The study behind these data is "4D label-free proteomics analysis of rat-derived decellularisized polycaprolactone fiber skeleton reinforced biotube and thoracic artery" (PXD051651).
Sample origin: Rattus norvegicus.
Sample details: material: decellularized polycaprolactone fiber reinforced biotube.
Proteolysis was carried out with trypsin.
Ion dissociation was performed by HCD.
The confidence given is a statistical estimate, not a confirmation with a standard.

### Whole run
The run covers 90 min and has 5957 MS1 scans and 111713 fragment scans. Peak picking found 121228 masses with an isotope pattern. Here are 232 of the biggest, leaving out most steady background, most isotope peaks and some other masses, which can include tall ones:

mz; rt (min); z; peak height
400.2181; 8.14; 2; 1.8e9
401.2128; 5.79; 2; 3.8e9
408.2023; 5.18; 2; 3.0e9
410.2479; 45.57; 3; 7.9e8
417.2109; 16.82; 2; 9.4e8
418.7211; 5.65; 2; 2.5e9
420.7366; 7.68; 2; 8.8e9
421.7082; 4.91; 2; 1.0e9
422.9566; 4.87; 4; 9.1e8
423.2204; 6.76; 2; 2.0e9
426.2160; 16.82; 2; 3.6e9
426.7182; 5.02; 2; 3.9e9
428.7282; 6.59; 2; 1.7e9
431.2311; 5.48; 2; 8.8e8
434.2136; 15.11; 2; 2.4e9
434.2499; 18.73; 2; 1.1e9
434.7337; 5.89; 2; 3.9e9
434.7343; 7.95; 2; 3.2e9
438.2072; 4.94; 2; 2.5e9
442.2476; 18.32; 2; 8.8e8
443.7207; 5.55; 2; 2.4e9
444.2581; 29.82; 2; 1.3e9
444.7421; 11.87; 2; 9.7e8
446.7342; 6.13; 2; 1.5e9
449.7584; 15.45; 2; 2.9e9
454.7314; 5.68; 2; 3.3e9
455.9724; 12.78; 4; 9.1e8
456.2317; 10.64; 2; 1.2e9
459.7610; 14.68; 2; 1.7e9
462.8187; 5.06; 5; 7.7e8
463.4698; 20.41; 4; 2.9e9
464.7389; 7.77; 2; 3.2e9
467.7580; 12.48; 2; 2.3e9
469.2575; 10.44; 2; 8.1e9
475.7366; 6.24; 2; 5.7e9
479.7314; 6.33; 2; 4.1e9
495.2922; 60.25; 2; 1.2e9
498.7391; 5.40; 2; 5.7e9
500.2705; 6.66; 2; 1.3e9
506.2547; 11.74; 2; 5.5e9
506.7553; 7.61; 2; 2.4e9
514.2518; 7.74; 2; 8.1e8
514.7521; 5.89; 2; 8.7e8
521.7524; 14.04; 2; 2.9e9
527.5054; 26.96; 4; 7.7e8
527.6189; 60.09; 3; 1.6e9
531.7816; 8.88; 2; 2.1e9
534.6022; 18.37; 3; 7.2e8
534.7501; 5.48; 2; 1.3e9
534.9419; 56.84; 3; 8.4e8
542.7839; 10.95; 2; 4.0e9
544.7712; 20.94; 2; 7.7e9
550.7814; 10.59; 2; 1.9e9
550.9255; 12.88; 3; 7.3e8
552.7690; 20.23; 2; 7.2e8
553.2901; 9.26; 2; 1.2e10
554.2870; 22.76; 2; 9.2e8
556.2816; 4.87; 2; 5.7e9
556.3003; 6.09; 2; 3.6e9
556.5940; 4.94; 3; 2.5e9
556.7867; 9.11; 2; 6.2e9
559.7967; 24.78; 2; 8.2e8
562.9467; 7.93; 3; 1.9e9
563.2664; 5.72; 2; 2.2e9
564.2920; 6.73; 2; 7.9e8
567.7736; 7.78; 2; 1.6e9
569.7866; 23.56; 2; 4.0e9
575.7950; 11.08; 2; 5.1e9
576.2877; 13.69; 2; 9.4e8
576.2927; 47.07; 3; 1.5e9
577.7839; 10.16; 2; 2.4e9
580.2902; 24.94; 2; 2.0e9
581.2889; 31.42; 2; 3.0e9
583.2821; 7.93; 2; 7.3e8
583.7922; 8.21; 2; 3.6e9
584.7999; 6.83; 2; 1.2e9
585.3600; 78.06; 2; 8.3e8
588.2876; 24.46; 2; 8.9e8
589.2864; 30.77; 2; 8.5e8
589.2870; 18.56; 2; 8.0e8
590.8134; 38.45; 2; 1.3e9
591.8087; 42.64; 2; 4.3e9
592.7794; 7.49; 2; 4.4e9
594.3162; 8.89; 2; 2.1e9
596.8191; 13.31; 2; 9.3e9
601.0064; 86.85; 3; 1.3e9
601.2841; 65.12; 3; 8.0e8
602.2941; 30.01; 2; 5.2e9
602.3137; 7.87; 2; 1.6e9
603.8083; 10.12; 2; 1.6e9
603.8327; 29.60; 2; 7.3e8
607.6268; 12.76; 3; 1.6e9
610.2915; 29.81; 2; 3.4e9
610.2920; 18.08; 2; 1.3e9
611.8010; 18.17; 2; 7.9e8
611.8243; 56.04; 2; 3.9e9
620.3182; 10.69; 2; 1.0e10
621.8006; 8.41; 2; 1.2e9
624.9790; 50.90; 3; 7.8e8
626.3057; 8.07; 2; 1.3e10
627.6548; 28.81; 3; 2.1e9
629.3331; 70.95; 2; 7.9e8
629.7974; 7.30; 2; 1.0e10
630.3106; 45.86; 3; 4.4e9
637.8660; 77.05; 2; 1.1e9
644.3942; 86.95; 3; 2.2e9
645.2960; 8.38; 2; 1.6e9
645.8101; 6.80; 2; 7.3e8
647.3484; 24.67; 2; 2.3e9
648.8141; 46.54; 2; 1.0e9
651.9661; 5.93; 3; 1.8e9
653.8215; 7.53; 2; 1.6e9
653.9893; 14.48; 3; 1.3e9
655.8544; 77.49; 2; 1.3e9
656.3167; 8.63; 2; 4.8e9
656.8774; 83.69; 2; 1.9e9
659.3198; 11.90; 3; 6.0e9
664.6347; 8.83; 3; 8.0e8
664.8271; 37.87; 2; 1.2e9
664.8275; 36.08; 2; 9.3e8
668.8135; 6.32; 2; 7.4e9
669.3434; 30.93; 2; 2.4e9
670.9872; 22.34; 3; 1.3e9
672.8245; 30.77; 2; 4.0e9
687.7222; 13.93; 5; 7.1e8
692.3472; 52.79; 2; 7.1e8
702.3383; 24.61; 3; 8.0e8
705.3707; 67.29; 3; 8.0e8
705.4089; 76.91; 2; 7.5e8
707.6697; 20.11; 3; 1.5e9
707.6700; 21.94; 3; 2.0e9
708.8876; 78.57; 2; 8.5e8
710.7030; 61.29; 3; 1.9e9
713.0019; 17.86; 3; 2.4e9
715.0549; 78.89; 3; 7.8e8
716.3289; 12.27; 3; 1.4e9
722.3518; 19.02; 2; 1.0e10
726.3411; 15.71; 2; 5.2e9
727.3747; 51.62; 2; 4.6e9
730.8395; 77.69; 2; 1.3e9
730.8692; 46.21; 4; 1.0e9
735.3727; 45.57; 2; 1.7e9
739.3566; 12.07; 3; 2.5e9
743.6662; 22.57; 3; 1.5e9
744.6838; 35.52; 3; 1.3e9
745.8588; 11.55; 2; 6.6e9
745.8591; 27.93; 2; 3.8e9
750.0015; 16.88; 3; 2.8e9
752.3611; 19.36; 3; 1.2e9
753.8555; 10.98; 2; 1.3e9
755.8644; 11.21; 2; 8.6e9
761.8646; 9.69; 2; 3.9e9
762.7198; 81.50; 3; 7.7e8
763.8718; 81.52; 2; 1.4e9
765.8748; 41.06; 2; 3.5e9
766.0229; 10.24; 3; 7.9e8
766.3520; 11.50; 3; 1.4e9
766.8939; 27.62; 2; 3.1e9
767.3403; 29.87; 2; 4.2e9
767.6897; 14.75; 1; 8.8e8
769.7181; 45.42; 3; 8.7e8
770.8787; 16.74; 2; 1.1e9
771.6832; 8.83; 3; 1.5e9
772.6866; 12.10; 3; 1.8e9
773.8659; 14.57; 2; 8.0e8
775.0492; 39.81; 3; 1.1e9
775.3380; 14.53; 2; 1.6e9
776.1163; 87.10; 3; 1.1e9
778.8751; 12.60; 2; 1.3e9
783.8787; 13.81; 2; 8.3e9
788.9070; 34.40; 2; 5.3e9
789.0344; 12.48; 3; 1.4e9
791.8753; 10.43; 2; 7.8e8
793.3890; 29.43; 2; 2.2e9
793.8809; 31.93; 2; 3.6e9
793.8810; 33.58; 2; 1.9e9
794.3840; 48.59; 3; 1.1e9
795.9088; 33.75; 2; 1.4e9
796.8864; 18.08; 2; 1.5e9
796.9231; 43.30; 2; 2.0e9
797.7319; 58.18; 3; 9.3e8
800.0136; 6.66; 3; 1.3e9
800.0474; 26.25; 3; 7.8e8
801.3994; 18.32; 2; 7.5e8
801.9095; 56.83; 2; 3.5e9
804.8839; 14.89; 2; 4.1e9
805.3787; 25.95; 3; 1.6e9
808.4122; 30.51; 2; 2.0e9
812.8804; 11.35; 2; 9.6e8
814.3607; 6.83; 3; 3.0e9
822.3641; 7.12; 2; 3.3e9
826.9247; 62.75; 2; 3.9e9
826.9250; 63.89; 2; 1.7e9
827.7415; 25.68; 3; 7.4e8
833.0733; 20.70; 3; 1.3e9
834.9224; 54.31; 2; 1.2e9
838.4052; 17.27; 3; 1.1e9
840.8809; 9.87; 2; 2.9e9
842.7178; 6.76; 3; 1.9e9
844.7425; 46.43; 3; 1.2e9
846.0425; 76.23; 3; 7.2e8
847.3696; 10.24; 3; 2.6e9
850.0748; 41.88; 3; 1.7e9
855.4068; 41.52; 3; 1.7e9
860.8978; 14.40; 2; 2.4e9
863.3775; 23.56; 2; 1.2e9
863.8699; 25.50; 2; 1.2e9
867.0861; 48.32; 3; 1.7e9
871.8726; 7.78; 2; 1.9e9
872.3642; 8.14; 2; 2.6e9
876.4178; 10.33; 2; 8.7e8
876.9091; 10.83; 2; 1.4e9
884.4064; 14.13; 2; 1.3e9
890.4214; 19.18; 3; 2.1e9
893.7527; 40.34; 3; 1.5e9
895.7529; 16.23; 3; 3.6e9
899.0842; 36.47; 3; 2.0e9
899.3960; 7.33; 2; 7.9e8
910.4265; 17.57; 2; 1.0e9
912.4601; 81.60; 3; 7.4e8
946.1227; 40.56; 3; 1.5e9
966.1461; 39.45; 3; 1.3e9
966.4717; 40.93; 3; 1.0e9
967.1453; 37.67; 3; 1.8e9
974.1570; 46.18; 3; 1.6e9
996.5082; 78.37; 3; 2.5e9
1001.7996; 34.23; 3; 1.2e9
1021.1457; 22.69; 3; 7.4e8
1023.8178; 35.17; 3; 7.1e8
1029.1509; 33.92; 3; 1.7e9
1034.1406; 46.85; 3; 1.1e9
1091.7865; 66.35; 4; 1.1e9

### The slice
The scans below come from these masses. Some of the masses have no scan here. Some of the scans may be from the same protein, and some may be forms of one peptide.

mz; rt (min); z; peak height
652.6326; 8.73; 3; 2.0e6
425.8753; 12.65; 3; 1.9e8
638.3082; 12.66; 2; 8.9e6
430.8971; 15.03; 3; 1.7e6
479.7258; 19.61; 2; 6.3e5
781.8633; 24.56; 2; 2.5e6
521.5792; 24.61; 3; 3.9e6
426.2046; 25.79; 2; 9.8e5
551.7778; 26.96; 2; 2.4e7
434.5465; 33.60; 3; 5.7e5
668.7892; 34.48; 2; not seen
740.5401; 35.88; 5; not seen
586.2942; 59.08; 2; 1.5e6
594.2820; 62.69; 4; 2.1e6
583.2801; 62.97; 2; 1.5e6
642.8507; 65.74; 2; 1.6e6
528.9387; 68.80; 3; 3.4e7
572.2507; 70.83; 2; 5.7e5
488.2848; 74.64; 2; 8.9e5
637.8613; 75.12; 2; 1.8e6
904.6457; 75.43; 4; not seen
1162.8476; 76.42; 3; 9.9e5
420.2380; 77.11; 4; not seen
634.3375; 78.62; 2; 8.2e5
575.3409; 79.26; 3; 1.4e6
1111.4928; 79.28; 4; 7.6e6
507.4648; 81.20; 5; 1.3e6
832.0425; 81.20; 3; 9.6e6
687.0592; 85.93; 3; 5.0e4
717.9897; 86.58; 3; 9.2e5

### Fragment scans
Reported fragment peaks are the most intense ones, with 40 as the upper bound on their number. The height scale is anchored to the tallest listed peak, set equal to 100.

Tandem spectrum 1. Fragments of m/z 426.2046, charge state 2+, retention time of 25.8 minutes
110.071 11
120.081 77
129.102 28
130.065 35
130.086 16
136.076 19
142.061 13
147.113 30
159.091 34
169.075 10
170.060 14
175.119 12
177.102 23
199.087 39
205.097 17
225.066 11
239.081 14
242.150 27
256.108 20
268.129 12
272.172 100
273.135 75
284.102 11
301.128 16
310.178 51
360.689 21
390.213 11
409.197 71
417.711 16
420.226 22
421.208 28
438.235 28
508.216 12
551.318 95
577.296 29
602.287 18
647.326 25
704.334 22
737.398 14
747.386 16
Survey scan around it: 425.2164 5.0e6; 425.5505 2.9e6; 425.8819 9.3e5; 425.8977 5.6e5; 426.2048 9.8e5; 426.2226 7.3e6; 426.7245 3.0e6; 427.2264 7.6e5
Candidate: FGAADWGK - 98%
Source protein: Tetraspanin (Tspan8, O55158)
Peak identities:
m/z 147.11: y(1)
m/z 390.21: y(3)
m/z 704.33: y(7)
m/z 205.10: b(2)
m/z 129.10: y(1)-H2O
m/z 130.09: y(1)-NH3
m/z 177.10: a(2)
m/z 120.08: immonium F
m/z 159.09: immonium W

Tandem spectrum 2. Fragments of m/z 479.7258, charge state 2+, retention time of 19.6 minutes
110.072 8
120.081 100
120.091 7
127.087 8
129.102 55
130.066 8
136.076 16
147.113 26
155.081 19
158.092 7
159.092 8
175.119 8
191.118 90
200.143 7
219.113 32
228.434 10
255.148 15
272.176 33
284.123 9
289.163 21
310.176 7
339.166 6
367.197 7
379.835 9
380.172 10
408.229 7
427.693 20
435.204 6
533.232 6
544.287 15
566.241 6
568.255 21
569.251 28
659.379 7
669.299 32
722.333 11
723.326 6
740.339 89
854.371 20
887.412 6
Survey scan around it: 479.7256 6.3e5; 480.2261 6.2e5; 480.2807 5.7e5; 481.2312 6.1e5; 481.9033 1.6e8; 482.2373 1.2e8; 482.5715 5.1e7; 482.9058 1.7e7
Candidate: AFATC(cam)GGFK - 99%
Source protein: Synaptophysin-like protein, isoform CRA_b (Sypl, A6HB72)
Peak identities:
m/z 147.11: y(1)
m/z 408.23: y(4)
m/z 568.26: y(5)
m/z 669.30: y(6)
m/z 740.34: y(7)
m/z 887.41: y(8)
m/z 219.11: b(2)
m/z 129.10: y(1)-H2O
m/z 722.33: y(7)-H2O
m/z 723.33: y(7)-NH3
m/z 435.20: y(8)-H2O^2
m/z 191.12: a(2)
m/z 120.08: immonium F

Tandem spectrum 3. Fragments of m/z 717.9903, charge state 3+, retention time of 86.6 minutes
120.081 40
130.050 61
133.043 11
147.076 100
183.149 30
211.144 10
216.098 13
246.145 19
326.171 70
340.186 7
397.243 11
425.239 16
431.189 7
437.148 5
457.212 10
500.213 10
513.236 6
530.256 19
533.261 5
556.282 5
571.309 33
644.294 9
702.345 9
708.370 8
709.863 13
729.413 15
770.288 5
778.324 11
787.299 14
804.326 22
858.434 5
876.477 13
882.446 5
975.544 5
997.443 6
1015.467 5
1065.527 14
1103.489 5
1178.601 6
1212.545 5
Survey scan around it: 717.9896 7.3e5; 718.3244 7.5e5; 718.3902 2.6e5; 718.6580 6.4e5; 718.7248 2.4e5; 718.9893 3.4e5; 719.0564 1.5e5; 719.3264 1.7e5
Candidate: TNTNVNC(cam)PIEC(cam)FMPLDVQ - 99%
Source protein: Fibronectin (Fn1, P04937)
Peak identities:
m/z 147.08: y(1)
m/z 246.15: y(2)
m/z 571.31: y(5)
m/z 702.35: y(6)
m/z 216.10: b(2)
m/z 431.19: b(4)
m/z 530.26: b(5)
m/z 644.29: b(6)
m/z 804.33: b(7)
m/z 130.05: y(1)-NH3
m/z 787.30: b(7)-NH3
m/z 997.44: b(9)-NH3
m/z 183.15: internal-PI-CO
m/z 211.14: internal-PI
m/z 326.17: internal-PLD
m/z 340.19: internal-PIE
m/z 425.24: internal-PLDV
m/z 437.15: internal-EC(cam)F
m/z 457.21: internal-MPLD
m/z 500.21: internal-C(cam)PIE
m/z 778.32: internal-PIEC(cam)FM
m/z 120.08: immonium F
m/z 133.04: immonium C(cam)

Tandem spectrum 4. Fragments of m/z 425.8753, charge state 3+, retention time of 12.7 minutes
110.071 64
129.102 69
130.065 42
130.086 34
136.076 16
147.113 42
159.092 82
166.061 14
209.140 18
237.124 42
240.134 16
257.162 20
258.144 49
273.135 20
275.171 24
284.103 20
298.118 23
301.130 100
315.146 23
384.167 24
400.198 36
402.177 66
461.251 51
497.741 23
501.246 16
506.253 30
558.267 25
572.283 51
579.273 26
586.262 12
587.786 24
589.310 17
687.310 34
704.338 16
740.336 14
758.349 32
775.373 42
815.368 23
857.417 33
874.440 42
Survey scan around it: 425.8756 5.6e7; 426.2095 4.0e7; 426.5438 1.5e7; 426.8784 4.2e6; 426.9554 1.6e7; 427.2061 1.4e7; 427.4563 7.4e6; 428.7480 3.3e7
Candidate: TYHVGEQWQK - 99%
Source protein: Fibronectin (Fn1, P04937)
Peak identities:
m/z 147.11: y(1)
m/z 275.17: y(2)
m/z 461.25: y(3)
m/z 589.31: y(4)
m/z 775.37: y(6)
m/z 874.44: y(7)
m/z 506.25: y(8)^2
m/z 587.79: y(9)^2
m/z 402.18: b(3)
m/z 501.25: b(4)
m/z 558.27: b(5)
m/z 687.31: b(6)
m/z 815.37: b(7)
m/z 129.10: y(1)-H2O
m/z 130.09: y(1)-NH3
m/z 257.16: y(2)-H2O
m/z 258.14: y(2)-NH3
m/z 572.28: y(4)-NH3
m/z 758.35: y(6)-NH3
m/z 857.42: y(7)-NH3
m/z 497.74: y(8)-NH3^2
m/z 579.27: y(9)-NH3^2
m/z 384.17: b(3)-H2O
m/z 237.12: a(2)
m/z 273.14: internal-YH-CO
m/z 301.13: internal-YH
m/z 315.15: internal-QW
m/z 400.20: internal-YHV
m/z 110.07: immonium H
m/z 136.08: immonium Y
m/z 159.09: immonium W

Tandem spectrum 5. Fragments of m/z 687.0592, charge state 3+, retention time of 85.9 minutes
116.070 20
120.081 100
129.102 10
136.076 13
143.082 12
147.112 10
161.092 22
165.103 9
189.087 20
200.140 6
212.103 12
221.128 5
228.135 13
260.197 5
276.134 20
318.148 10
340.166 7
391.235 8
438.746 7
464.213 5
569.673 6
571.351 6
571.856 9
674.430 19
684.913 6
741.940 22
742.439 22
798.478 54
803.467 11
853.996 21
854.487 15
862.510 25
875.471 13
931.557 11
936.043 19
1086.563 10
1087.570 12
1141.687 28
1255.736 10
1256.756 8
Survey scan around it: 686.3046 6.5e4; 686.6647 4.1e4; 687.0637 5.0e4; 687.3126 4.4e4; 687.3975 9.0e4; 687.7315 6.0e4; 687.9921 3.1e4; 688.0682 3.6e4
Candidate: STFQINLNPLKEPLGFIK - 99%
Source protein: Synaptophysin-like protein, isoform CRA_b (Sypl, A6HB72)
Peak identities:
m/z 147.11: y(1)
m/z 260.20: y(2)
m/z 674.43: y(6)
m/z 803.47: y(7)
m/z 931.56: y(8)
m/z 1141.69: y(10)
m/z 571.35: y(10)^2
m/z 1255.74: y(11)
m/z 684.91: y(12)^2
m/z 741.94: y(13)^2
m/z 798.48: y(14)^2
m/z 862.51: y(15)^2
m/z 936.04: y(16)^2
m/z 189.09: b(2)
m/z 464.21: b(4)
m/z 129.10: y(1)-H2O
m/z 854.00: y(15)-NH3^2
m/z 318.15: b(3)-H2O
m/z 161.09: a(2)
m/z 200.14: internal-IN-CO
m/z 212.10: internal-NP
m/z 228.14: internal-IN
m/z 276.13: internal-FQ
m/z 120.08: immonium F
m/z 571.86: y(10)^2+i
m/z 742.44: y(13)^2+i

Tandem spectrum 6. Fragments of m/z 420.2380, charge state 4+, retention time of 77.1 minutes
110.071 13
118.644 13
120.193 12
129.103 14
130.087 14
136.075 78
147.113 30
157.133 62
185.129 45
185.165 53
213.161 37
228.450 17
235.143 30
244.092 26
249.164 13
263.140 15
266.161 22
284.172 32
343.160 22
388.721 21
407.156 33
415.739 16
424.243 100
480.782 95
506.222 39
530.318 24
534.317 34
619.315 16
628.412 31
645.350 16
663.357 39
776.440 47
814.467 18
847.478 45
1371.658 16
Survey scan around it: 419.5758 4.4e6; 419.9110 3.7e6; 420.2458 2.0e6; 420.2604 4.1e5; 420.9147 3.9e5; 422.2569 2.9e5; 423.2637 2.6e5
Candidate: VYGGEIVLALEHLHK - 99%
Source protein: a variant or close relative of Ribosomal protein S6 kinase (Rps6ka3, A0A8I6AR08)
Peak identities:
m/z 147.11: y(1)
m/z 284.17: y(2)
m/z 534.32: y(4)
m/z 663.36: y(5)
m/z 776.44: y(6)
m/z 388.72: y(6)^2
m/z 847.48: y(7)
m/z 424.24: y(7)^2
m/z 480.78: y(8)^2
m/z 530.32: y(9)^2
m/z 263.14: b(2)
m/z 506.22: b(5)
m/z 129.10: y(1)-H2O
m/z 130.09: y(1)-NH3
m/z 266.16: y(2)-H2O
m/z 645.35: y(5)-H2O
m/z 235.14: a(2)
m/z 415.74: parent-H2O^4
m/z 157.13: internal-LA-CO
m/z 185.13: internal-LA
m/z 185.17: internal-IV-CO
m/z 213.16: internal-IV
m/z 244.09: internal-GGE
m/z 407.16: internal-YGGE
m/z 110.07: immonium H
m/z 136.08: immonium Y

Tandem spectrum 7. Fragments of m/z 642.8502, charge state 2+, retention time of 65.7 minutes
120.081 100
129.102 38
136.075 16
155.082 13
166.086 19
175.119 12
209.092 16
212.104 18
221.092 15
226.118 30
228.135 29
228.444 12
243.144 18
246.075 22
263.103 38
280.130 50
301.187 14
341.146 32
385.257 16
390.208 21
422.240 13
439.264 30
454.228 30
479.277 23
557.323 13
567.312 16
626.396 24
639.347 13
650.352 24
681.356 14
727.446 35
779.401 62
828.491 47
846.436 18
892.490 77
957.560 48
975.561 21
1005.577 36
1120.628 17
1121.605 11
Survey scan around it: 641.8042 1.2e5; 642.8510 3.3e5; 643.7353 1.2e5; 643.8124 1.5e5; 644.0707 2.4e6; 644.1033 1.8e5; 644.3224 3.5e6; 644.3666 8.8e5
Candidate: NKPVPDQIINF - 99%
Source protein: Dedicator of cytokinesis 2 (Dock2, A0A8I5ZRT6)
Peak identities:
m/z 166.09: y(1)
m/z 280.13: y(2)
m/z 846.44: y(7)
m/z 243.14: b(2)
m/z 439.26: b(4)
m/z 779.40: b(7)
m/z 390.21: b(7)^2
m/z 892.49: b(8)
m/z 1005.58: b(9)
m/z 263.10: y(2)-NH3
m/z 226.12: b(2)-NH3
m/z 422.24: b(4)-NH3
m/z 228.14: internal-IN
m/z 341.15: internal-PDQ
m/z 454.23: internal-PDQI
m/z 567.31: internal-PDQII
m/z 650.35: internal-PVPDQI
m/z 681.36: internal-PDQIIN
m/z 120.08: immonium F

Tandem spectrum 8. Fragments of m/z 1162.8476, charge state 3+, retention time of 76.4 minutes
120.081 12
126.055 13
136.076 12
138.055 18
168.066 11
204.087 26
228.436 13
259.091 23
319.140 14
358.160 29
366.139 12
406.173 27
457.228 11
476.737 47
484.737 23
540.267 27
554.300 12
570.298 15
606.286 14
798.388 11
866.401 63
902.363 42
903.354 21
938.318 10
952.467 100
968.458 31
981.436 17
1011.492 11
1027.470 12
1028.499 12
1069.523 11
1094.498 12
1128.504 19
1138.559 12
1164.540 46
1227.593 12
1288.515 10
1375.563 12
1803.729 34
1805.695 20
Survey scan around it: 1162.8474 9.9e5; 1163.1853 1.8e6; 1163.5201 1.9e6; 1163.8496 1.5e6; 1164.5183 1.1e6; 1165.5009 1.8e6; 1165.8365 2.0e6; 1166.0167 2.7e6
Candidate: EEVVTVGNTVNEGLNQPTDDSC(cam)FDPYTVSHY - 90%
Source protein: Fibronectin (Fn1, P04937)
Peak identities:
m/z 319.14: y(2)
m/z 406.17: y(3)
m/z 606.29: y(5)
m/z 866.40: y(7)
m/z 981.44: y(8)
m/z 1128.50: y(9)
m/z 1288.52: y(10)
m/z 1375.56: y(11)
m/z 1803.73: y(15)
m/z 902.36: y(15)^2
m/z 259.09: b(2)
m/z 358.16: b(3)
m/z 457.23: b(4)
m/z 540.27: b(5)-H2O
m/z 1011.49: b(10)-NH3
m/z 120.08: immonium F
m/z 136.08: immonium Y

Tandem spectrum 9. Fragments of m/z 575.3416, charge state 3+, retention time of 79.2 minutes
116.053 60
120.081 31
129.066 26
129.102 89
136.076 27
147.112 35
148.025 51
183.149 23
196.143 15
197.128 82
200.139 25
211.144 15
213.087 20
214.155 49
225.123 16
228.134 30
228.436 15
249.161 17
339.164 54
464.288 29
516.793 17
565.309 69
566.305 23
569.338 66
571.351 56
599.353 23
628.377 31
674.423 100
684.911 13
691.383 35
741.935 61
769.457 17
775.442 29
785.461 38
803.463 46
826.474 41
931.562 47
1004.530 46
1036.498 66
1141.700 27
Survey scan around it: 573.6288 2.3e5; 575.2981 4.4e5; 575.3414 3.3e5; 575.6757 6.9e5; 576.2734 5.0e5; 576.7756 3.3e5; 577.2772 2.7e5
Compared with scan 5, this peptide measures about 335.15 Da lighter. Shared peaks include that scan's y(1), y(6), y(7), y(8), y(10), y(10)^2, y(12)^2 and y(13)^2.
Candidate: QINLNPLKEPLGFIK - 99%
Source protein: Synaptophysin-like protein, isoform CRA_b (Sypl, A6HB72)
Peak identities:
m/z 147.11: y(1)
m/z 464.29: y(4)
m/z 674.42: y(6)
m/z 803.46: y(7)
m/z 931.56: y(8)
m/z 1141.70: y(10)
m/z 571.35: y(10)^2
m/z 628.38: y(11)^2
m/z 684.91: y(12)^2
m/z 741.94: y(13)^2
m/z 129.10: y(1)-H2O
m/z 785.46: y(7)-H2O
m/z 225.12: b(2)-NH3
m/z 339.16: b(3)-NH3
m/z 565.31: b(5)-H2O
m/z 775.44: b(7)-H2O
m/z 516.79: b(9)-H2O^2
m/z 214.16: a(2)
m/z 569.34: parent-H2O^3
m/z 183.15: internal-PL-CO
m/z 200.14: internal-IN-CO
m/z 211.14: internal-PL
m/z 228.13: internal-IN
m/z 120.08: immonium F

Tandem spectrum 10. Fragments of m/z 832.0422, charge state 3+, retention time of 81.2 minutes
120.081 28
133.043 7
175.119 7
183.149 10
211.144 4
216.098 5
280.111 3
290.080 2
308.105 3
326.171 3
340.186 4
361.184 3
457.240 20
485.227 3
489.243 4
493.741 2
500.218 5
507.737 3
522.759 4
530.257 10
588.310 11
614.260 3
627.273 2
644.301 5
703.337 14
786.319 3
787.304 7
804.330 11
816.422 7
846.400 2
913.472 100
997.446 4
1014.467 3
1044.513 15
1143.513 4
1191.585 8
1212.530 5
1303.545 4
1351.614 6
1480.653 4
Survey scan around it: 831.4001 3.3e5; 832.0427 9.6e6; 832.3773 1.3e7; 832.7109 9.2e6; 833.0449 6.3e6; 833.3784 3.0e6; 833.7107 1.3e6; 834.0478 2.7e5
Relative to scan 3, this peptide measures about 342.16 Da heavier. Shared peaks include that scan's b(2), b(5), b(6) and b(7). Moved by the same mass: scan 3's y(1) to 489.24 (y(4) here), y(2) to 588.31 (y(5) here), y(5) to 913.47 (y(8) here), y(6) to 1044.51 (y(9) here).
Candidate: TNTNVNC(cam)PIEC(cam)FMPLDVQADR - 99%
Source protein: Fibronectin (Fn1, P04937)
Peak identities:
m/z 175.12: y(1)
m/z 361.18: y(3)
m/z 489.24: y(4)
m/z 588.31: y(5)
m/z 703.34: y(6)
m/z 816.42: y(7)
m/z 913.47: y(8)
m/z 457.24: y(8)^2
m/z 1044.51: y(9)
m/z 522.76: y(9)^2
m/z 1191.59: y(10)
m/z 1351.61: y(11)
m/z 1480.65: y(12)
m/z 216.10: b(2)
m/z 530.26: b(5)
m/z 644.30: b(6)
m/z 804.33: b(7)
m/z 1014.47: b(9)
m/z 1143.51: b(10)
m/z 1303.55: b(11)
m/z 627.27: b(6)-NH3
m/z 786.32: b(7)-H2O
m/z 787.30: b(7)-NH3
m/z 997.45: b(9)-NH3
m/z 183.15: internal-PI-CO
m/z 211.14: internal-PI
m/z 280.11: internal-C(cam)F-CO
m/z 290.08: internal-EC(cam)
m/z 308.11: internal-C(cam)F
m/z 326.17: internal-PLD
m/z 340.19: internal-PIE
m/z 500.22: internal-C(cam)PIE
m/z 120.08: immonium F
m/z 133.04: immonium C(cam)

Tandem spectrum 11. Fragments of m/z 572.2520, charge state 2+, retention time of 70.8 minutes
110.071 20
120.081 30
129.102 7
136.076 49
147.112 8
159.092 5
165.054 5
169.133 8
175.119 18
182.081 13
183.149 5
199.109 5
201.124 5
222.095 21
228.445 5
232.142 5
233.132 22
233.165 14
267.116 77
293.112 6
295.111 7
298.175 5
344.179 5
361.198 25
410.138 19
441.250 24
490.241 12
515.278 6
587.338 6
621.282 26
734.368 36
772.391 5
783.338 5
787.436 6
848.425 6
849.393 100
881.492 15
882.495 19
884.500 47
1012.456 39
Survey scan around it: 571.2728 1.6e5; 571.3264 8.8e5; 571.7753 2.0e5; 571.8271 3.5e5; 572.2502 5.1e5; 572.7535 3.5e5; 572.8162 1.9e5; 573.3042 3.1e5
Candidate: MYDLMEWR - 99%
Source protein: Dedicator of cytokinesis 2 (Dock2, A0A8I5ZRT6)
Peak identities:
m/z 175.12: y(1)
m/z 361.20: y(2)
m/z 490.24: y(3)
m/z 621.28: y(4)
m/z 734.37: y(5)
m/z 849.39: y(6)
m/z 1012.46: y(7)
m/z 295.11: b(2)
m/z 410.14: b(3)
m/z 267.12: a(2)
m/z 136.08: immonium Y
m/z 159.09: immonium W

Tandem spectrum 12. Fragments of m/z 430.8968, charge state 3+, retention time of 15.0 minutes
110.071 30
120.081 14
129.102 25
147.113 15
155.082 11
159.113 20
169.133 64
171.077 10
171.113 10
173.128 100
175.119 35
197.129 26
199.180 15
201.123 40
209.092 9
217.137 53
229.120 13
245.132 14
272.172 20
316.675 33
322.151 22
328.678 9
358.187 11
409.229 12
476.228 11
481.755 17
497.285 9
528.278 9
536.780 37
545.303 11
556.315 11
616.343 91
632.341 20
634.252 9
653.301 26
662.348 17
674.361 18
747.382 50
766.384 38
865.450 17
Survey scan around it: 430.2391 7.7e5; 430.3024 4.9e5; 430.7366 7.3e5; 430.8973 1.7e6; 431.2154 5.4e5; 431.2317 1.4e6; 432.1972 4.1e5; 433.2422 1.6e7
Candidate: TVQPVLDEHPR - 99%
Source protein: Dedicator of cytokinesis 2 (Dock2, A0A8I5ZRT6)
Peak identities:
m/z 175.12: y(1)
m/z 272.17: y(2)
m/z 409.23: y(3)
m/z 653.30: y(5)
m/z 766.38: y(6)
m/z 865.45: y(7)
m/z 481.76: y(8)^2
m/z 201.12: b(2)
m/z 536.78: y(9)-H2O^2
m/z 173.13: a(2)
m/z 110.07: immonium H

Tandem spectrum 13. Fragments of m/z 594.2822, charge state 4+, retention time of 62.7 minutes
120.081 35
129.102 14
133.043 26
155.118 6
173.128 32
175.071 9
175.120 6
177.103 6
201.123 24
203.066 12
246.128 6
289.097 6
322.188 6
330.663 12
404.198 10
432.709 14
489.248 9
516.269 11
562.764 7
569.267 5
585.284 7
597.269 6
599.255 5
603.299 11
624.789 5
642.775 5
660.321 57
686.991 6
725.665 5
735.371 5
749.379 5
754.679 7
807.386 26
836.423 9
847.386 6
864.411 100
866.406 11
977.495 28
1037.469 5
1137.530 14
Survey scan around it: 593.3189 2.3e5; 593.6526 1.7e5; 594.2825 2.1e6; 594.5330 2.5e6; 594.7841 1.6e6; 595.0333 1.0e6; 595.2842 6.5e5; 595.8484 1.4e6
Candidate: LSDSGFKLTC(cam)QC(cam)LGFGSGHFR - 99%
Source protein: Fibronectin (Fn1, P04937)
Peak identities:
m/z 175.12: y(1)
m/z 322.19: y(2)
m/z 516.27: y(4)
m/z 603.30: y(5)
m/z 660.32: y(6)
m/z 330.66: y(6)^2
m/z 807.39: y(7)
m/z 404.20: y(7)^2
m/z 864.41: y(8)
m/z 432.71: y(8)^2
m/z 977.50: y(9)
m/z 489.25: y(9)^2
m/z 1137.53: y(10)
m/z 569.27: y(10)^2
m/z 686.99: y(18)^3
m/z 201.12: b(2)
m/z 735.37: b(7)
m/z 585.28: y(5)-H2O
m/z 847.39: y(8)-NH3
m/z 624.79: y(11)-NH3^2
m/z 173.13: a(2)
m/z 175.07: internal-SD-CO
m/z 203.07: internal-SD
m/z 289.10: internal-C(cam)Q
m/z 120.08: immonium F
m/z 133.04: immonium C(cam)

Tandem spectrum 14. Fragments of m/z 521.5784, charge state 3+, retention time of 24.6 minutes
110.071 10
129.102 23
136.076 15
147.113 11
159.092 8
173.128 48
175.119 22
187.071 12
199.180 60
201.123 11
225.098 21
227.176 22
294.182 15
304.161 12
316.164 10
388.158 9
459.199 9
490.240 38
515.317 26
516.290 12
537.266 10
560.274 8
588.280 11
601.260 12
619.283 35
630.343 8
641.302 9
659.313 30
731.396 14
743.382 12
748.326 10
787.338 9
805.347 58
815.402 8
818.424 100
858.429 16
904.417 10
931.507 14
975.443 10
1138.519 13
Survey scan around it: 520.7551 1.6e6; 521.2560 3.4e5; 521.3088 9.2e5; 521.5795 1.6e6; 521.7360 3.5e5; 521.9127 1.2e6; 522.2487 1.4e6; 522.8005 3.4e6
Candidate: TVSHYAVGEEWER - 99%
Source protein: Fibronectin (Fn1, P04937)
Peak identities:
m/z 175.12: y(1)
m/z 304.16: y(2)
m/z 490.24: y(3)
m/z 619.28: y(4)
m/z 748.33: y(5)
m/z 805.35: y(6)
m/z 904.42: y(7)
m/z 975.44: y(8)
m/z 1138.52: y(9)
m/z 201.12: b(2)
m/z 588.28: b(5)
m/z 659.31: b(6)
m/z 815.40: b(8)
m/z 787.34: y(6)-H2O
m/z 641.30: b(6)-H2O
m/z 173.13: a(2)
m/z 187.07: internal-GE
m/z 225.10: internal-SH
m/z 388.16: internal-SHY
m/z 459.20: internal-SHYA
m/z 110.07: immonium H
m/z 136.08: immonium Y
m/z 159.09: immonium W

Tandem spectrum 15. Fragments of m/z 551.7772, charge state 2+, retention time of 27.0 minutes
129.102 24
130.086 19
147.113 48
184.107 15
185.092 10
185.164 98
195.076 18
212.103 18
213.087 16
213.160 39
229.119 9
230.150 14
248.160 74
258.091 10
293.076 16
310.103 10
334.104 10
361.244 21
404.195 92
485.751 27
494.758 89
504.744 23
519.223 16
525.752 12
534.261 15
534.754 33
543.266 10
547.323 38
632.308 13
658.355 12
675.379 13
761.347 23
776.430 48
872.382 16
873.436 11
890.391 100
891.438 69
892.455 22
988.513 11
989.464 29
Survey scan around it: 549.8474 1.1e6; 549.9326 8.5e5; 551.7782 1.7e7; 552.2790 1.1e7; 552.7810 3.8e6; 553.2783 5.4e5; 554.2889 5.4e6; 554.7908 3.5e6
Candidate: IVEELDPC(cam)K - 99%
Source protein: Synaptophysin-like protein, isoform CRA_b (Sypl, A6HB72)
Peak identities:
m/z 147.11: y(1)
m/z 404.20: y(3)
m/z 519.22: y(4)
m/z 632.31: y(5)
m/z 761.35: y(6)
m/z 890.39: y(7)
m/z 989.46: y(8)
m/z 213.16: b(2)
m/z 129.10: y(1)-H2O
m/z 130.09: y(1)-NH3
m/z 872.38: y(7)-H2O
m/z 185.16: a(2)
m/z 543.27: parent-NH3^2
m/z 185.09: internal-DP-CO
m/z 213.09: internal-DP
m/z 229.12: internal-VE
m/z 258.09: internal-PC(cam)
Probable co-eluting peptide: NPDTQWITK (2+, m/z 551.78): b(2) 212.10, y(2) 248.16, y(3) 361.24, y(4) 547.32, y(5) 675.38, y(6) 776.43, y(8) 988.51

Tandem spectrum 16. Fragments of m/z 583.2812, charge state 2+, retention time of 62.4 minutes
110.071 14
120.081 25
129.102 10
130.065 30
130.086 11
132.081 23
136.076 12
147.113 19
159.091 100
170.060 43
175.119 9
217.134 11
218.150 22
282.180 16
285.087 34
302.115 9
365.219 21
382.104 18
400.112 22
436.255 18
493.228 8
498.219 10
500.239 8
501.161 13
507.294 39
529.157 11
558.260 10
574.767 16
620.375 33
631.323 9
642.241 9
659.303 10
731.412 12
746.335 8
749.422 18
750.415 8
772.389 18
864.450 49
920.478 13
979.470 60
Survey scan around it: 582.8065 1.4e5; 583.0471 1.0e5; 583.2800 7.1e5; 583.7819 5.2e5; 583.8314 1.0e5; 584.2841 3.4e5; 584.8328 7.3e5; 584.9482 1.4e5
Candidate: WDDELAAFAK - 99%
Source protein: Peptidase inhibitor 16 (Pi16, D3ZGM7)
Peak identities:
m/z 147.11: y(1)
m/z 218.15: y(2)
m/z 365.22: y(3)
m/z 436.26: y(4)
m/z 507.29: y(5)
m/z 620.38: y(6)
m/z 749.42: y(7)
m/z 864.45: y(8)
m/z 979.47: y(9)
m/z 302.12: b(2)
m/z 129.10: y(1)-H2O
m/z 130.09: y(1)-NH3
m/z 731.41: y(7)-H2O
m/z 574.77: parent-NH3^2
m/z 120.08: immonium F
m/z 159.09: immonium W

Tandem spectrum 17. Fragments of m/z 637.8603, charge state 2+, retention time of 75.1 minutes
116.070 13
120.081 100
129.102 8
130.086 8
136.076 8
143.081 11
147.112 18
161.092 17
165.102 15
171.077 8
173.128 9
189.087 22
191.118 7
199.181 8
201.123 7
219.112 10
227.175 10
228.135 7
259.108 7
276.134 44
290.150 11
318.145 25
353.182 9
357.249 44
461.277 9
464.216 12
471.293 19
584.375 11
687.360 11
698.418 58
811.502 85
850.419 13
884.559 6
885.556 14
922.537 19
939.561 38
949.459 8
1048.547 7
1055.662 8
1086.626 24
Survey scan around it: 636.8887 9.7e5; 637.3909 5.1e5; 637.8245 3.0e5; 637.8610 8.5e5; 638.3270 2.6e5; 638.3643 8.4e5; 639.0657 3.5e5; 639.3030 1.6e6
Against scan 5, this peptide measures about 784.45 Da lighter. Shared peaks include scan 5's b(2), b(4) and y(1). Shifted by that mass: scan 5's y(11) to 471.29 (y(4) here).
Candidate: STFQINLNPLK - 99%
Source protein: Synaptophysin-like protein, isoform CRA_b (Sypl, A6HB72)
Peak identities:
m/z 147.11: y(1)
m/z 357.25: y(3)
m/z 471.29: y(4)
m/z 584.38: y(5)
m/z 698.42: y(6)
m/z 811.50: y(7)
m/z 939.56: y(8)
m/z 1086.63: y(9)
m/z 189.09: b(2)
m/z 464.22: b(4)
m/z 129.10: y(1)-H2O
m/z 130.09: y(1)-NH3
m/z 922.54: y(8)-NH3
m/z 171.08: b(2)-H2O
m/z 318.15: b(3)-H2O
m/z 161.09: a(2)
m/z 228.14: internal-IN
m/z 276.13: internal-FQ
m/z 120.08: immonium F

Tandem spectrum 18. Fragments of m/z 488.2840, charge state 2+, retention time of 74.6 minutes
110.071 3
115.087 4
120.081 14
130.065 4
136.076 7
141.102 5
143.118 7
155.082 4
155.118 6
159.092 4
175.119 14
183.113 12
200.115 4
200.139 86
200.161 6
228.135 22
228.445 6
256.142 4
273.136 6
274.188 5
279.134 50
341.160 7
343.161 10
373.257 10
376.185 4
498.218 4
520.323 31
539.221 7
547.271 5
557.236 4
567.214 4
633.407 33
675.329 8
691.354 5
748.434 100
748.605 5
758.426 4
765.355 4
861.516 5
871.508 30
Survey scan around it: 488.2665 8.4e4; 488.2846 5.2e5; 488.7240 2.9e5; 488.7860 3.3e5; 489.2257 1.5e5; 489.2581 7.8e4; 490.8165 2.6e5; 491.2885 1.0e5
Candidate: NLDLFVVR - 99%
Source protein: Palmitoyltransferase (Zdhhc21, A6J842)
Peak identities:
m/z 175.12: y(1)
m/z 274.19: y(2)
m/z 373.26: y(3)
m/z 520.32: y(4)
m/z 633.41: y(5)
m/z 748.43: y(6)
m/z 861.52: y(7)
m/z 228.14: b(2)
m/z 343.16: b(3)
m/z 200.14: a(2)
m/z 376.19: internal-DLF
m/z 120.08: immonium F

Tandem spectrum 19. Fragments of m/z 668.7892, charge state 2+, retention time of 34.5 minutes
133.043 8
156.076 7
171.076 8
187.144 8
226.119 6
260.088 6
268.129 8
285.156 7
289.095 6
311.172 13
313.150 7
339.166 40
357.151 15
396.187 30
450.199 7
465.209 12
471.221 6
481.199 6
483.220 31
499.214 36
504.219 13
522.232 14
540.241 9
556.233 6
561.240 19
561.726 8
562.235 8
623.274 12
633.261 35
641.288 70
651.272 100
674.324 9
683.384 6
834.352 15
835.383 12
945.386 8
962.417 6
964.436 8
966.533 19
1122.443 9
Candidate: LTC(cam)QC(cam)LGFGSGH - 99%
Source protein: Fibronectin (Fn1, P04937)
Peak identities:
m/z 156.08: y(1)
m/z 357.15: y(4)
m/z 504.22: y(5)
m/z 561.24: y(6)
m/z 674.32: y(7)
m/z 834.35: y(8)
m/z 962.42: y(9)
m/z 1122.44: y(10)
m/z 561.73: y(10)^2
m/z 945.39: y(9)-NH3
m/z 187.14: a(2)
m/z 133.04: immonium C(cam)

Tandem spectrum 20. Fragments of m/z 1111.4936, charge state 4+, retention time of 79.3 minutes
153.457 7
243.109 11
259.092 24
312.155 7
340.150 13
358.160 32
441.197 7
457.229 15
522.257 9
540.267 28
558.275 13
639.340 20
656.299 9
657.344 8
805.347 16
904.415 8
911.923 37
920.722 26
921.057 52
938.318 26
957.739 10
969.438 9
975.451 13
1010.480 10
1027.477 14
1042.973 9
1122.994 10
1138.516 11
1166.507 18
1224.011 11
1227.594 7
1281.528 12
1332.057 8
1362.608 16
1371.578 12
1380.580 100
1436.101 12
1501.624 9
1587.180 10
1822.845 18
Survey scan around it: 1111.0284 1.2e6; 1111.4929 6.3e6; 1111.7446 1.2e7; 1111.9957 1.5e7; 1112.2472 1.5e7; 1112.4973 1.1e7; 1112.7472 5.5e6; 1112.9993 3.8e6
Against scan 8, this peptide measures about 956.42 Da heavier. The peaks in common include scan 8's b(2), b(3) and b(4). Moved by the same mass, divided by the ion's charge: that scan's y(3) to 1362.61 (y(11) here), y(7) to 1822.85 (y(15) here), y(15)^2 to 1380.58 (y(23)^2 here).
Candidate: EEVVTVGNTVNEGLNQPTDDSC(cam)FDPYTVSHYAVGEEWER - 99%
Source protein: Fibronectin (Fn1, P04937)
Peak identities:
m/z 805.35: y(6)
m/z 904.42: y(7)
m/z 975.45: y(8)
m/z 1138.52: y(9)
m/z 1362.61: y(11)
m/z 1822.85: y(15)
m/z 911.92: y(15)^2
m/z 969.44: y(16)^2
m/z 1042.97: y(17)^2
m/z 1122.99: y(18)^2
m/z 1166.51: y(19)^2
m/z 1224.01: y(20)^2
m/z 1281.53: y(21)^2
m/z 1332.06: y(22)^2
m/z 1380.58: y(23)^2
m/z 920.72: y(23)^3
m/z 1501.62: y(25)^2
m/z 259.09: b(2)
m/z 358.16: b(3)
m/z 457.23: b(4)
m/z 558.28: b(5)
m/z 657.34: b(6)
m/z 1371.58: y(23)-H2O^2
m/z 1436.10: y(24)-NH3^2
m/z 340.15: b(3)-H2O
m/z 540.27: b(5)-H2O
m/z 639.34: b(6)-H2O
m/z 243.11: internal-NQ
m/z 921.06: y(23)^3+i

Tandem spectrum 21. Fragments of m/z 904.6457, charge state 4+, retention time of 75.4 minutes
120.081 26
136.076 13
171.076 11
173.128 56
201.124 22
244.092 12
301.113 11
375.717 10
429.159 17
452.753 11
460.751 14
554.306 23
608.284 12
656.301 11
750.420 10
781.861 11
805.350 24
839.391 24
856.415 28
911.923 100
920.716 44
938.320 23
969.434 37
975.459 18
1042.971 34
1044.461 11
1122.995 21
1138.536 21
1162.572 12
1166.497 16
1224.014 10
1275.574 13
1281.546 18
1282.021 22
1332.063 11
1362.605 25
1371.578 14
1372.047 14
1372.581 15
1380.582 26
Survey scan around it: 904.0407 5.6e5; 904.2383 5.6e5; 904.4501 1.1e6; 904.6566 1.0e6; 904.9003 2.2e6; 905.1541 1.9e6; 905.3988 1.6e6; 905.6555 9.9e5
Compared with scan 20, this peptide measures about 827.39 Da lighter. Shared peaks include scan 20's y(17)^2, y(18)^2, y(19)^2, y(20)^2, y(21)^2, y(22)^2, y(23)^2 and y(23)^3.
Candidate: TVNEGLNQPTDDSC(cam)FDPYTVSHYAVGEEWER - 99%
Source protein: Fibronectin (Fn1, P04937)
Peak identities:
m/z 805.35: y(6)
m/z 975.46: y(8)
m/z 1138.54: y(9)
m/z 1275.57: y(10)
m/z 1362.61: y(11)
m/z 781.86: y(13)^2
m/z 911.92: y(15)^2
m/z 608.28: y(15)^3
m/z 969.43: y(16)^2
m/z 1042.97: y(17)^2
m/z 1123.00: y(18)^2
m/z 1166.50: y(19)^2
m/z 1224.01: y(20)^2
m/z 1281.55: y(21)^2
m/z 1332.06: y(22)^2
m/z 1380.58: y(23)^2
m/z 920.72: y(23)^3
m/z 201.12: b(2)
m/z 856.42: b(8)
m/z 1371.58: b(13)
m/z 1372.05: y(23)-NH3^2
m/z 839.39: b(8)-NH3
m/z 173.13: a(2)
m/z 244.09: internal-NE
m/z 301.11: internal-NEG
m/z 429.16: internal-PTDD
m/z 120.08: immonium F
m/z 136.08: immonium Y
m/z 1372.58: b(13)+i

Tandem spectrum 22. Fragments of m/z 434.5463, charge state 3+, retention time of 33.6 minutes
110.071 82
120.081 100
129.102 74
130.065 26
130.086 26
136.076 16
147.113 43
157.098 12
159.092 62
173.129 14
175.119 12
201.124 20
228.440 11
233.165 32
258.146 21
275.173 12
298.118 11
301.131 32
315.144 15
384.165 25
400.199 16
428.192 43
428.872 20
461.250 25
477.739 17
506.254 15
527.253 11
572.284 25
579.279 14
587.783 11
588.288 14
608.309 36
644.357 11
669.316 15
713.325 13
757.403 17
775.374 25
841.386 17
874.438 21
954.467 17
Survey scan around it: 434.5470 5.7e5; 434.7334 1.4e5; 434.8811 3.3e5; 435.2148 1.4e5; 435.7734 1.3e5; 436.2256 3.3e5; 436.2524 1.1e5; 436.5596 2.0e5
Compared with scan 4, the neutral mass is about 26.01 Da heavier. Shared peaks include that scan's y(1), y(2), y(3), y(6), y(7), y(8)^2 and y(9)^2. Moved by the same mass: scan 4's b(3) to 428.19, b(4) to 527.25, b(6) to 713.33, b(7) to 841.39.
Candidate: (+26)-TYHVGEQWQK - 90%
Source protein: Fibronectin (Fn1, P04937)
Peak identities:
m/z 147.11: y(1)
m/z 275.17: y(2)
m/z 461.25: y(3)
m/z 775.37: y(6)
m/z 874.44: y(7)
m/z 506.25: y(8)^2
m/z 587.78: y(9)^2
m/z 428.19: b(3)
m/z 527.25: b(4)
m/z 713.33: b(6)
m/z 841.39: b(7)
m/z 129.10: y(1)-H2O
m/z 130.09: y(1)-NH3
m/z 258.15: y(2)-NH3
m/z 572.28: y(4)-NH3
m/z 579.28: y(9)-NH3^2
m/z 400.20: a(3)
m/z 428.87: parent-NH3^3
m/z 157.10: internal-VG
m/z 301.13: internal-YH
m/z 315.14: internal-QW
m/z 110.07: immonium H
m/z 136.08: immonium Y
m/z 159.09: immonium W
m/z 588.29: y(9)^2+i

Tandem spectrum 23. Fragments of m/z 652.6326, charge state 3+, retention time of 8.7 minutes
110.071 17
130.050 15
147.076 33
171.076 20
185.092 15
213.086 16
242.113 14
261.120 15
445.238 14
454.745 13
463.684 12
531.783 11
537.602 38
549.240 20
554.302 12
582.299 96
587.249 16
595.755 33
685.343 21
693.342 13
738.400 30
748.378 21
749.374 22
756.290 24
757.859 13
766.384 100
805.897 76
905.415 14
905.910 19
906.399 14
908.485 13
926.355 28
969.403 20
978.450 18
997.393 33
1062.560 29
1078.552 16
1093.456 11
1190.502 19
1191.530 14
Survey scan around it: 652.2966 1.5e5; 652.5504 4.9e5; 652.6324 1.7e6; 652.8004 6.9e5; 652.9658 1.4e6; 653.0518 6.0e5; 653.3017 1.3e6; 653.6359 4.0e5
Candidate: RPGAAEPSPDGTTGHTYNQ - 90%
Source protein: Fibronectin (Fn1, P04937)
Peak identities:
m/z 147.08: y(1)
m/z 261.12: y(2)
m/z 1093.46: y(10)
m/z 1190.50: y(11)
m/z 595.76: y(11)^2
m/z 549.24: y(16)^3
m/z 582.30: b(6)
m/z 766.38: b(8)
m/z 978.45: b(10)
m/z 905.42: b(18)^2
m/z 130.05: y(1)-NH3
m/z 587.25: y(11)-NH3^2
m/z 748.38: b(8)-H2O
m/z 757.86: b(16)-H2O^2
m/z 554.30: a(6)
m/z 185.09: internal-PS
m/z 213.09: internal-PD
m/z 110.07: immonium H
m/z 905.91: b(18)^2+i

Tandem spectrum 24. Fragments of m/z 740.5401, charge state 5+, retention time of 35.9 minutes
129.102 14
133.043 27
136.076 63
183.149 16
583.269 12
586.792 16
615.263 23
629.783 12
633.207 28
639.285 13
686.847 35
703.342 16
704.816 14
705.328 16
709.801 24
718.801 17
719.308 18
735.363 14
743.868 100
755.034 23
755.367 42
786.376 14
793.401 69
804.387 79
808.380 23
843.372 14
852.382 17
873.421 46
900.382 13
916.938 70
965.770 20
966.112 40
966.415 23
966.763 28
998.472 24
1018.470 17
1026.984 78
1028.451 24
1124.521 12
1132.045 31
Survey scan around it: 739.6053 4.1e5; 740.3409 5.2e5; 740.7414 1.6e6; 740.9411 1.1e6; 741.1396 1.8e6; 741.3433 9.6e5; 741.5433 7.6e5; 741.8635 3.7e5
Candidate: KPYQEGTPC(cam)SQC(cam)PLGYSC(cam)VNSLC(cam)EPERKPEK - 90%
Source protein: Peptidase inhibitor 16 (Pi16, D3ZGM7)
Peak identities:
m/z 586.79: y(9)^2
m/z 686.85: y(11)^2
m/z 743.87: y(12)^2
m/z 793.40: y(13)^2
m/z 873.42: y(14)^2
m/z 916.94: y(15)^2
m/z 998.47: y(16)^2
m/z 1026.98: y(17)^2
m/z 1132.05: y(19)^2
m/z 755.03: y(19)^3
m/z 808.38: y(20)^3
m/z 965.77: y(24)^3
m/z 1018.47: y(26)^3
m/z 703.34: b(6)
m/z 804.39: b(7)
m/z 718.80: b(12)^2
m/z 852.38: b(15)^2
m/z 129.10: y(1)-H2O
m/z 735.36: y(12)-NH3^2
m/z 786.38: b(7)-H2O
m/z 629.78: b(11)-H2O^2
m/z 709.80: b(12)-H2O^2
m/z 843.37: b(15)-H2O^2
m/z 133.04: immonium C(cam)
m/z 136.08: immonium Y
m/z 719.31: b(12)^2+i
m/z 755.37: y(19)^3+i
m/z 966.11: y(24)^3+i

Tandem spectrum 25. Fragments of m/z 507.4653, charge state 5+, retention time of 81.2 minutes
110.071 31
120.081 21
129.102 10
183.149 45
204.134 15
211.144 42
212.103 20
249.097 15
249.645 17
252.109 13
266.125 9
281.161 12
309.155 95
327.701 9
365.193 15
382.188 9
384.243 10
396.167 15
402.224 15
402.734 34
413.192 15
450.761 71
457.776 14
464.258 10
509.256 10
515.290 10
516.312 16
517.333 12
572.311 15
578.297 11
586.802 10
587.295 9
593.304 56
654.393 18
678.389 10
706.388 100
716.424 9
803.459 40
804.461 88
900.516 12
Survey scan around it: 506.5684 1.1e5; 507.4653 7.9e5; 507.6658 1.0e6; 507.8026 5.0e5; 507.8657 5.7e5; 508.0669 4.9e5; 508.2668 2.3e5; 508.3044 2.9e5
Candidate: QHFIPFHPVSAENDFLHSLLGK - 90%
Source protein: Dedicator of cytokinesis 2 (Dock2, A0A8I5ZRT6)
Peak identities:
m/z 204.13: y(2)
m/z 517.33: y(5)
m/z 654.39: y(6)
m/z 327.70: y(6)^2
m/z 384.24: y(7)^2
m/z 457.78: y(8)^2
m/z 515.29: y(9)^2
m/z 572.31: y(10)^2
m/z 266.13: b(2)
m/z 413.19: b(3)
m/z 129.10: y(1)-H2O
m/z 249.10: b(2)-NH3
m/z 396.17: b(3)-NH3
m/z 586.80: b(10)-H2O^2
m/z 587.30: b(10)-NH3^2
m/z 382.19: internal-PFH
m/z 110.07: immonium H
m/z 120.08: immonium F

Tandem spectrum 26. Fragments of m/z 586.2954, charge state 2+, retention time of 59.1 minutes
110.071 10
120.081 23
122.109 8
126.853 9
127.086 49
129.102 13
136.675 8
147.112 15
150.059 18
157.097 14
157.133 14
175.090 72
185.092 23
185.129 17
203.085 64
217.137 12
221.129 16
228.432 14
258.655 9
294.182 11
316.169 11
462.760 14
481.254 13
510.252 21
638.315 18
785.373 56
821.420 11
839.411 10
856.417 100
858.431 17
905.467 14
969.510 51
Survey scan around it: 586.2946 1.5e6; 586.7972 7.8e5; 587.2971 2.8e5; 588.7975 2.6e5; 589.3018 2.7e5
Candidate: AMIAFQSEFK - 99%
Source protein: Tetraspanin (Tspan8, O55158)
Peak identities:
m/z 147.11: y(1)
m/z 294.18: y(2)
m/z 510.25: y(4)
m/z 638.32: y(5)
m/z 785.37: y(6)
m/z 856.42: y(7)
m/z 969.51: y(8)
m/z 203.09: b(2)
m/z 316.17: b(3)
m/z 129.10: y(1)-H2O
m/z 175.09: a(2)
m/z 157.13: internal-IA-CO
m/z 185.13: internal-IA
m/z 120.08: immonium F

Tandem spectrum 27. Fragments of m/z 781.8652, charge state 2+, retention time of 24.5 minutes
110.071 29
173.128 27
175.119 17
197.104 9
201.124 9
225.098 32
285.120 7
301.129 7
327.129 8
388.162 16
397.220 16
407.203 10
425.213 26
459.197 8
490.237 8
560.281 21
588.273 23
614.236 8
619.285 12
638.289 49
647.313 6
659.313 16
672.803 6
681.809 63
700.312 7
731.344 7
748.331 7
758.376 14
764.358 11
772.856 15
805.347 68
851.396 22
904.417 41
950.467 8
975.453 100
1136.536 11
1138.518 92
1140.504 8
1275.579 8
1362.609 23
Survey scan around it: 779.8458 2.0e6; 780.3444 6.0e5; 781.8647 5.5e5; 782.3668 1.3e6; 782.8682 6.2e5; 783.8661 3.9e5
The same neutral mass as scan 14, at another charge and at about the same time. The peaks in common include scan 14's y(1), y(3), y(4), y(5), y(6), y(7), y(8) and y(9).
Candidate: TVSHYAVGEEWER - 99%
Source protein: Fibronectin (Fn1, P04937)
Peak identities:
m/z 175.12: y(1)
m/z 490.24: y(3)
m/z 619.29: y(4)
m/z 748.33: y(5)
m/z 805.35: y(6)
m/z 904.42: y(7)
m/z 975.45: y(8)
m/z 1138.52: y(9)
m/z 1275.58: y(10)
m/z 638.29: y(10)^2
m/z 1362.61: y(11)
m/z 681.81: y(11)^2
m/z 731.34: y(12)^2
m/z 201.12: b(2)
m/z 425.21: b(4)
m/z 588.27: b(5)
m/z 659.31: b(6)
m/z 758.38: b(7)
m/z 672.80: y(11)-H2O^2
m/z 407.20: b(4)-H2O
m/z 173.13: a(2)
m/z 397.22: a(4)
m/z 560.28: a(5)
m/z 772.86: parent-H2O^2
m/z 197.10: internal-SH-CO
m/z 225.10: internal-SH
m/z 301.13: internal-HY
m/z 388.16: internal-SHY
m/z 459.20: internal-SHYA
m/z 110.07: immonium H

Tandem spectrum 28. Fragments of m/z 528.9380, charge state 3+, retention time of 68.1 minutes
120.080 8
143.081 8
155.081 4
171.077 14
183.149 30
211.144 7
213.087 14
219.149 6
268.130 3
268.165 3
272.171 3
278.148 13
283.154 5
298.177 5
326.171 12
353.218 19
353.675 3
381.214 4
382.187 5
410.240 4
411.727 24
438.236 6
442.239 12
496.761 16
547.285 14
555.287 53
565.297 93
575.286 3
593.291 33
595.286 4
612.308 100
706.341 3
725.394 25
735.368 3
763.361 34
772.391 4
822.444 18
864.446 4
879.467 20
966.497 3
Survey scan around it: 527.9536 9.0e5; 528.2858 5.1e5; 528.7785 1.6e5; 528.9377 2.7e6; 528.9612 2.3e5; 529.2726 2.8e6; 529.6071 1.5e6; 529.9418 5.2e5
Candidate: none found

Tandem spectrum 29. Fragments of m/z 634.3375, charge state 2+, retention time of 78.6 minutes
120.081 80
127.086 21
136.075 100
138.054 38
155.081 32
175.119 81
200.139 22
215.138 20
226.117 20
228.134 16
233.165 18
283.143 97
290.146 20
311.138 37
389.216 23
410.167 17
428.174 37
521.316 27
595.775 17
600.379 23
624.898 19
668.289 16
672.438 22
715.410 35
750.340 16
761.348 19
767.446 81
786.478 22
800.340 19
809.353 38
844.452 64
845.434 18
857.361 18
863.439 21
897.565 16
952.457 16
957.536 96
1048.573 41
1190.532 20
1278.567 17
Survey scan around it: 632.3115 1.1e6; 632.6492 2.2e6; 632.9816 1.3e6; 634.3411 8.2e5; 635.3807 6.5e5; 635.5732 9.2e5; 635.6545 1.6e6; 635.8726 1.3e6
Candidate: YFLEDALQLR - 99%
Source protein: Toll-like receptor 7 (Tlr7, A0A8I6GHR4)
Peak identities:
m/z 175.12: y(1)
m/z 600.38: y(5)
m/z 715.41: y(6)
m/z 844.45: y(7)
m/z 957.54: y(8)
m/z 311.14: b(2)
m/z 668.29: b(5)
m/z 283.14: a(2)
m/z 120.08: immonium F
m/z 136.08: immonium Y

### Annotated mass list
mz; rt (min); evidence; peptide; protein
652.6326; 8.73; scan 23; RPGAAEPSPDGTTGHTYNQ; Fn1
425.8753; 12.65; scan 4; TYHVGEQWQK; Fn1
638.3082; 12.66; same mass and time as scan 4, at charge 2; TYHVGEQWQK; Fn1
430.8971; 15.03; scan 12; TVQPVLDEHPR; Dock2
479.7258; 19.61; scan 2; AFATC(cam)GGFK; Sypl
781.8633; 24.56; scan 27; TVSHYAVGEEWER; Fn1
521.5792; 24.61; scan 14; TVSHYAVGEEWER; Fn1
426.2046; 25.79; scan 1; FGAADWGK; Tspan8
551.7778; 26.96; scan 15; IVEELDPC(cam)K; Sypl
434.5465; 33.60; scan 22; (+26)-TYHVGEQWQK; Fn1
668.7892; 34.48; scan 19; LTC(cam)QC(cam)LGFGSGH; Fn1
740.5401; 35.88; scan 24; KPYQEGTPC(cam)SQC(cam)PLGYSC(cam)VNSLC(cam)EPERKPEK; Pi16
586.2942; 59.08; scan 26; AMIAFQSEFK; Tspan8
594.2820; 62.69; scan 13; LSDSGFKLTC(cam)QC(cam)LGFGSGHFR; Fn1
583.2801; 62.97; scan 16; WDDELAAFAK; Pi16
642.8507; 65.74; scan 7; NKPVPDQIINF; Dock2
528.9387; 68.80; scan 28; no label; -
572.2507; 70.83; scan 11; MYDLMEWR; Dock2
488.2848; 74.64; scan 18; NLDLFVVR; Zdhhc21
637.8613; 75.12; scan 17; STFQINLNPLK; Sypl
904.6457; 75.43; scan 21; TVNEGLNQPTDDSC(cam)FDPYTVSHYAVGEEWER; Fn1
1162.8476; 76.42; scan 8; EEVVTVGNTVNEGLNQPTDDSC(cam)FDPYTVSHY; Fn1
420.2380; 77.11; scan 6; VYGGEIVLALEHLHK; a variant or close relative of Rps6ka3
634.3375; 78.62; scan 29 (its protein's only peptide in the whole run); YFLEDALQLR; Tlr7 (rests on one peptide)
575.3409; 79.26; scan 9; QINLNPLKEPLGFIK; Sypl
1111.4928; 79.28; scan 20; EEVVTVGNTVNEGLNQPTDDSC(cam)FDPYTVSHYAVGEEWER; Fn1
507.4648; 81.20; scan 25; QHFIPFHPVSAENDFLHSLLGK; Dock2
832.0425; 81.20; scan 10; TNTNVNC(cam)PIEC(cam)FMPLDVQADR; Fn1
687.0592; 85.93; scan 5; STFQINLNPLKEPLGFIK; Sypl
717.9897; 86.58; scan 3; TNTNVNC(cam)PIEC(cam)FMPLDVQ; Fn1

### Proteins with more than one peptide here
- Scans 1 and 26: 2 peptides of Tetraspanin (Tspan8, O55158). These scans cover residues 141-150 and 156-163 of its 235 residues.
- Scans 2, 5, 9, 15 and 17: 5 peptides of Synaptophysin-like protein, isoform CRA_b (Sypl, A6HB72). These scans cover residues 2-19, 29-37 and 168-176 of its 214 residues.
- Scans 3, 4, 8, 10, 13, 14, 19, 20, 21, 22, 23 and 27: 10 peptides of Fibronectin (Fn1, P04937). These scans cover residues 2275-2334, 2391-2400, 2425-2443 and 2452-2472 of its 2477 residues.
- Scans 7, 11, 12 and 25: 4 peptides of Dedicator of cytokinesis 2 (Dock2, A0A8I5ZRT6). These scans cover residues 121-128, 345-366, 1410-1420 and 1423-1433 of its 1829 residues.
- Scans 16 and 24: 2 peptides of Peptidase inhibitor 16 (Pi16, D3ZGM7). These scans cover residues 178-187 and 294-324 of its 596 residues.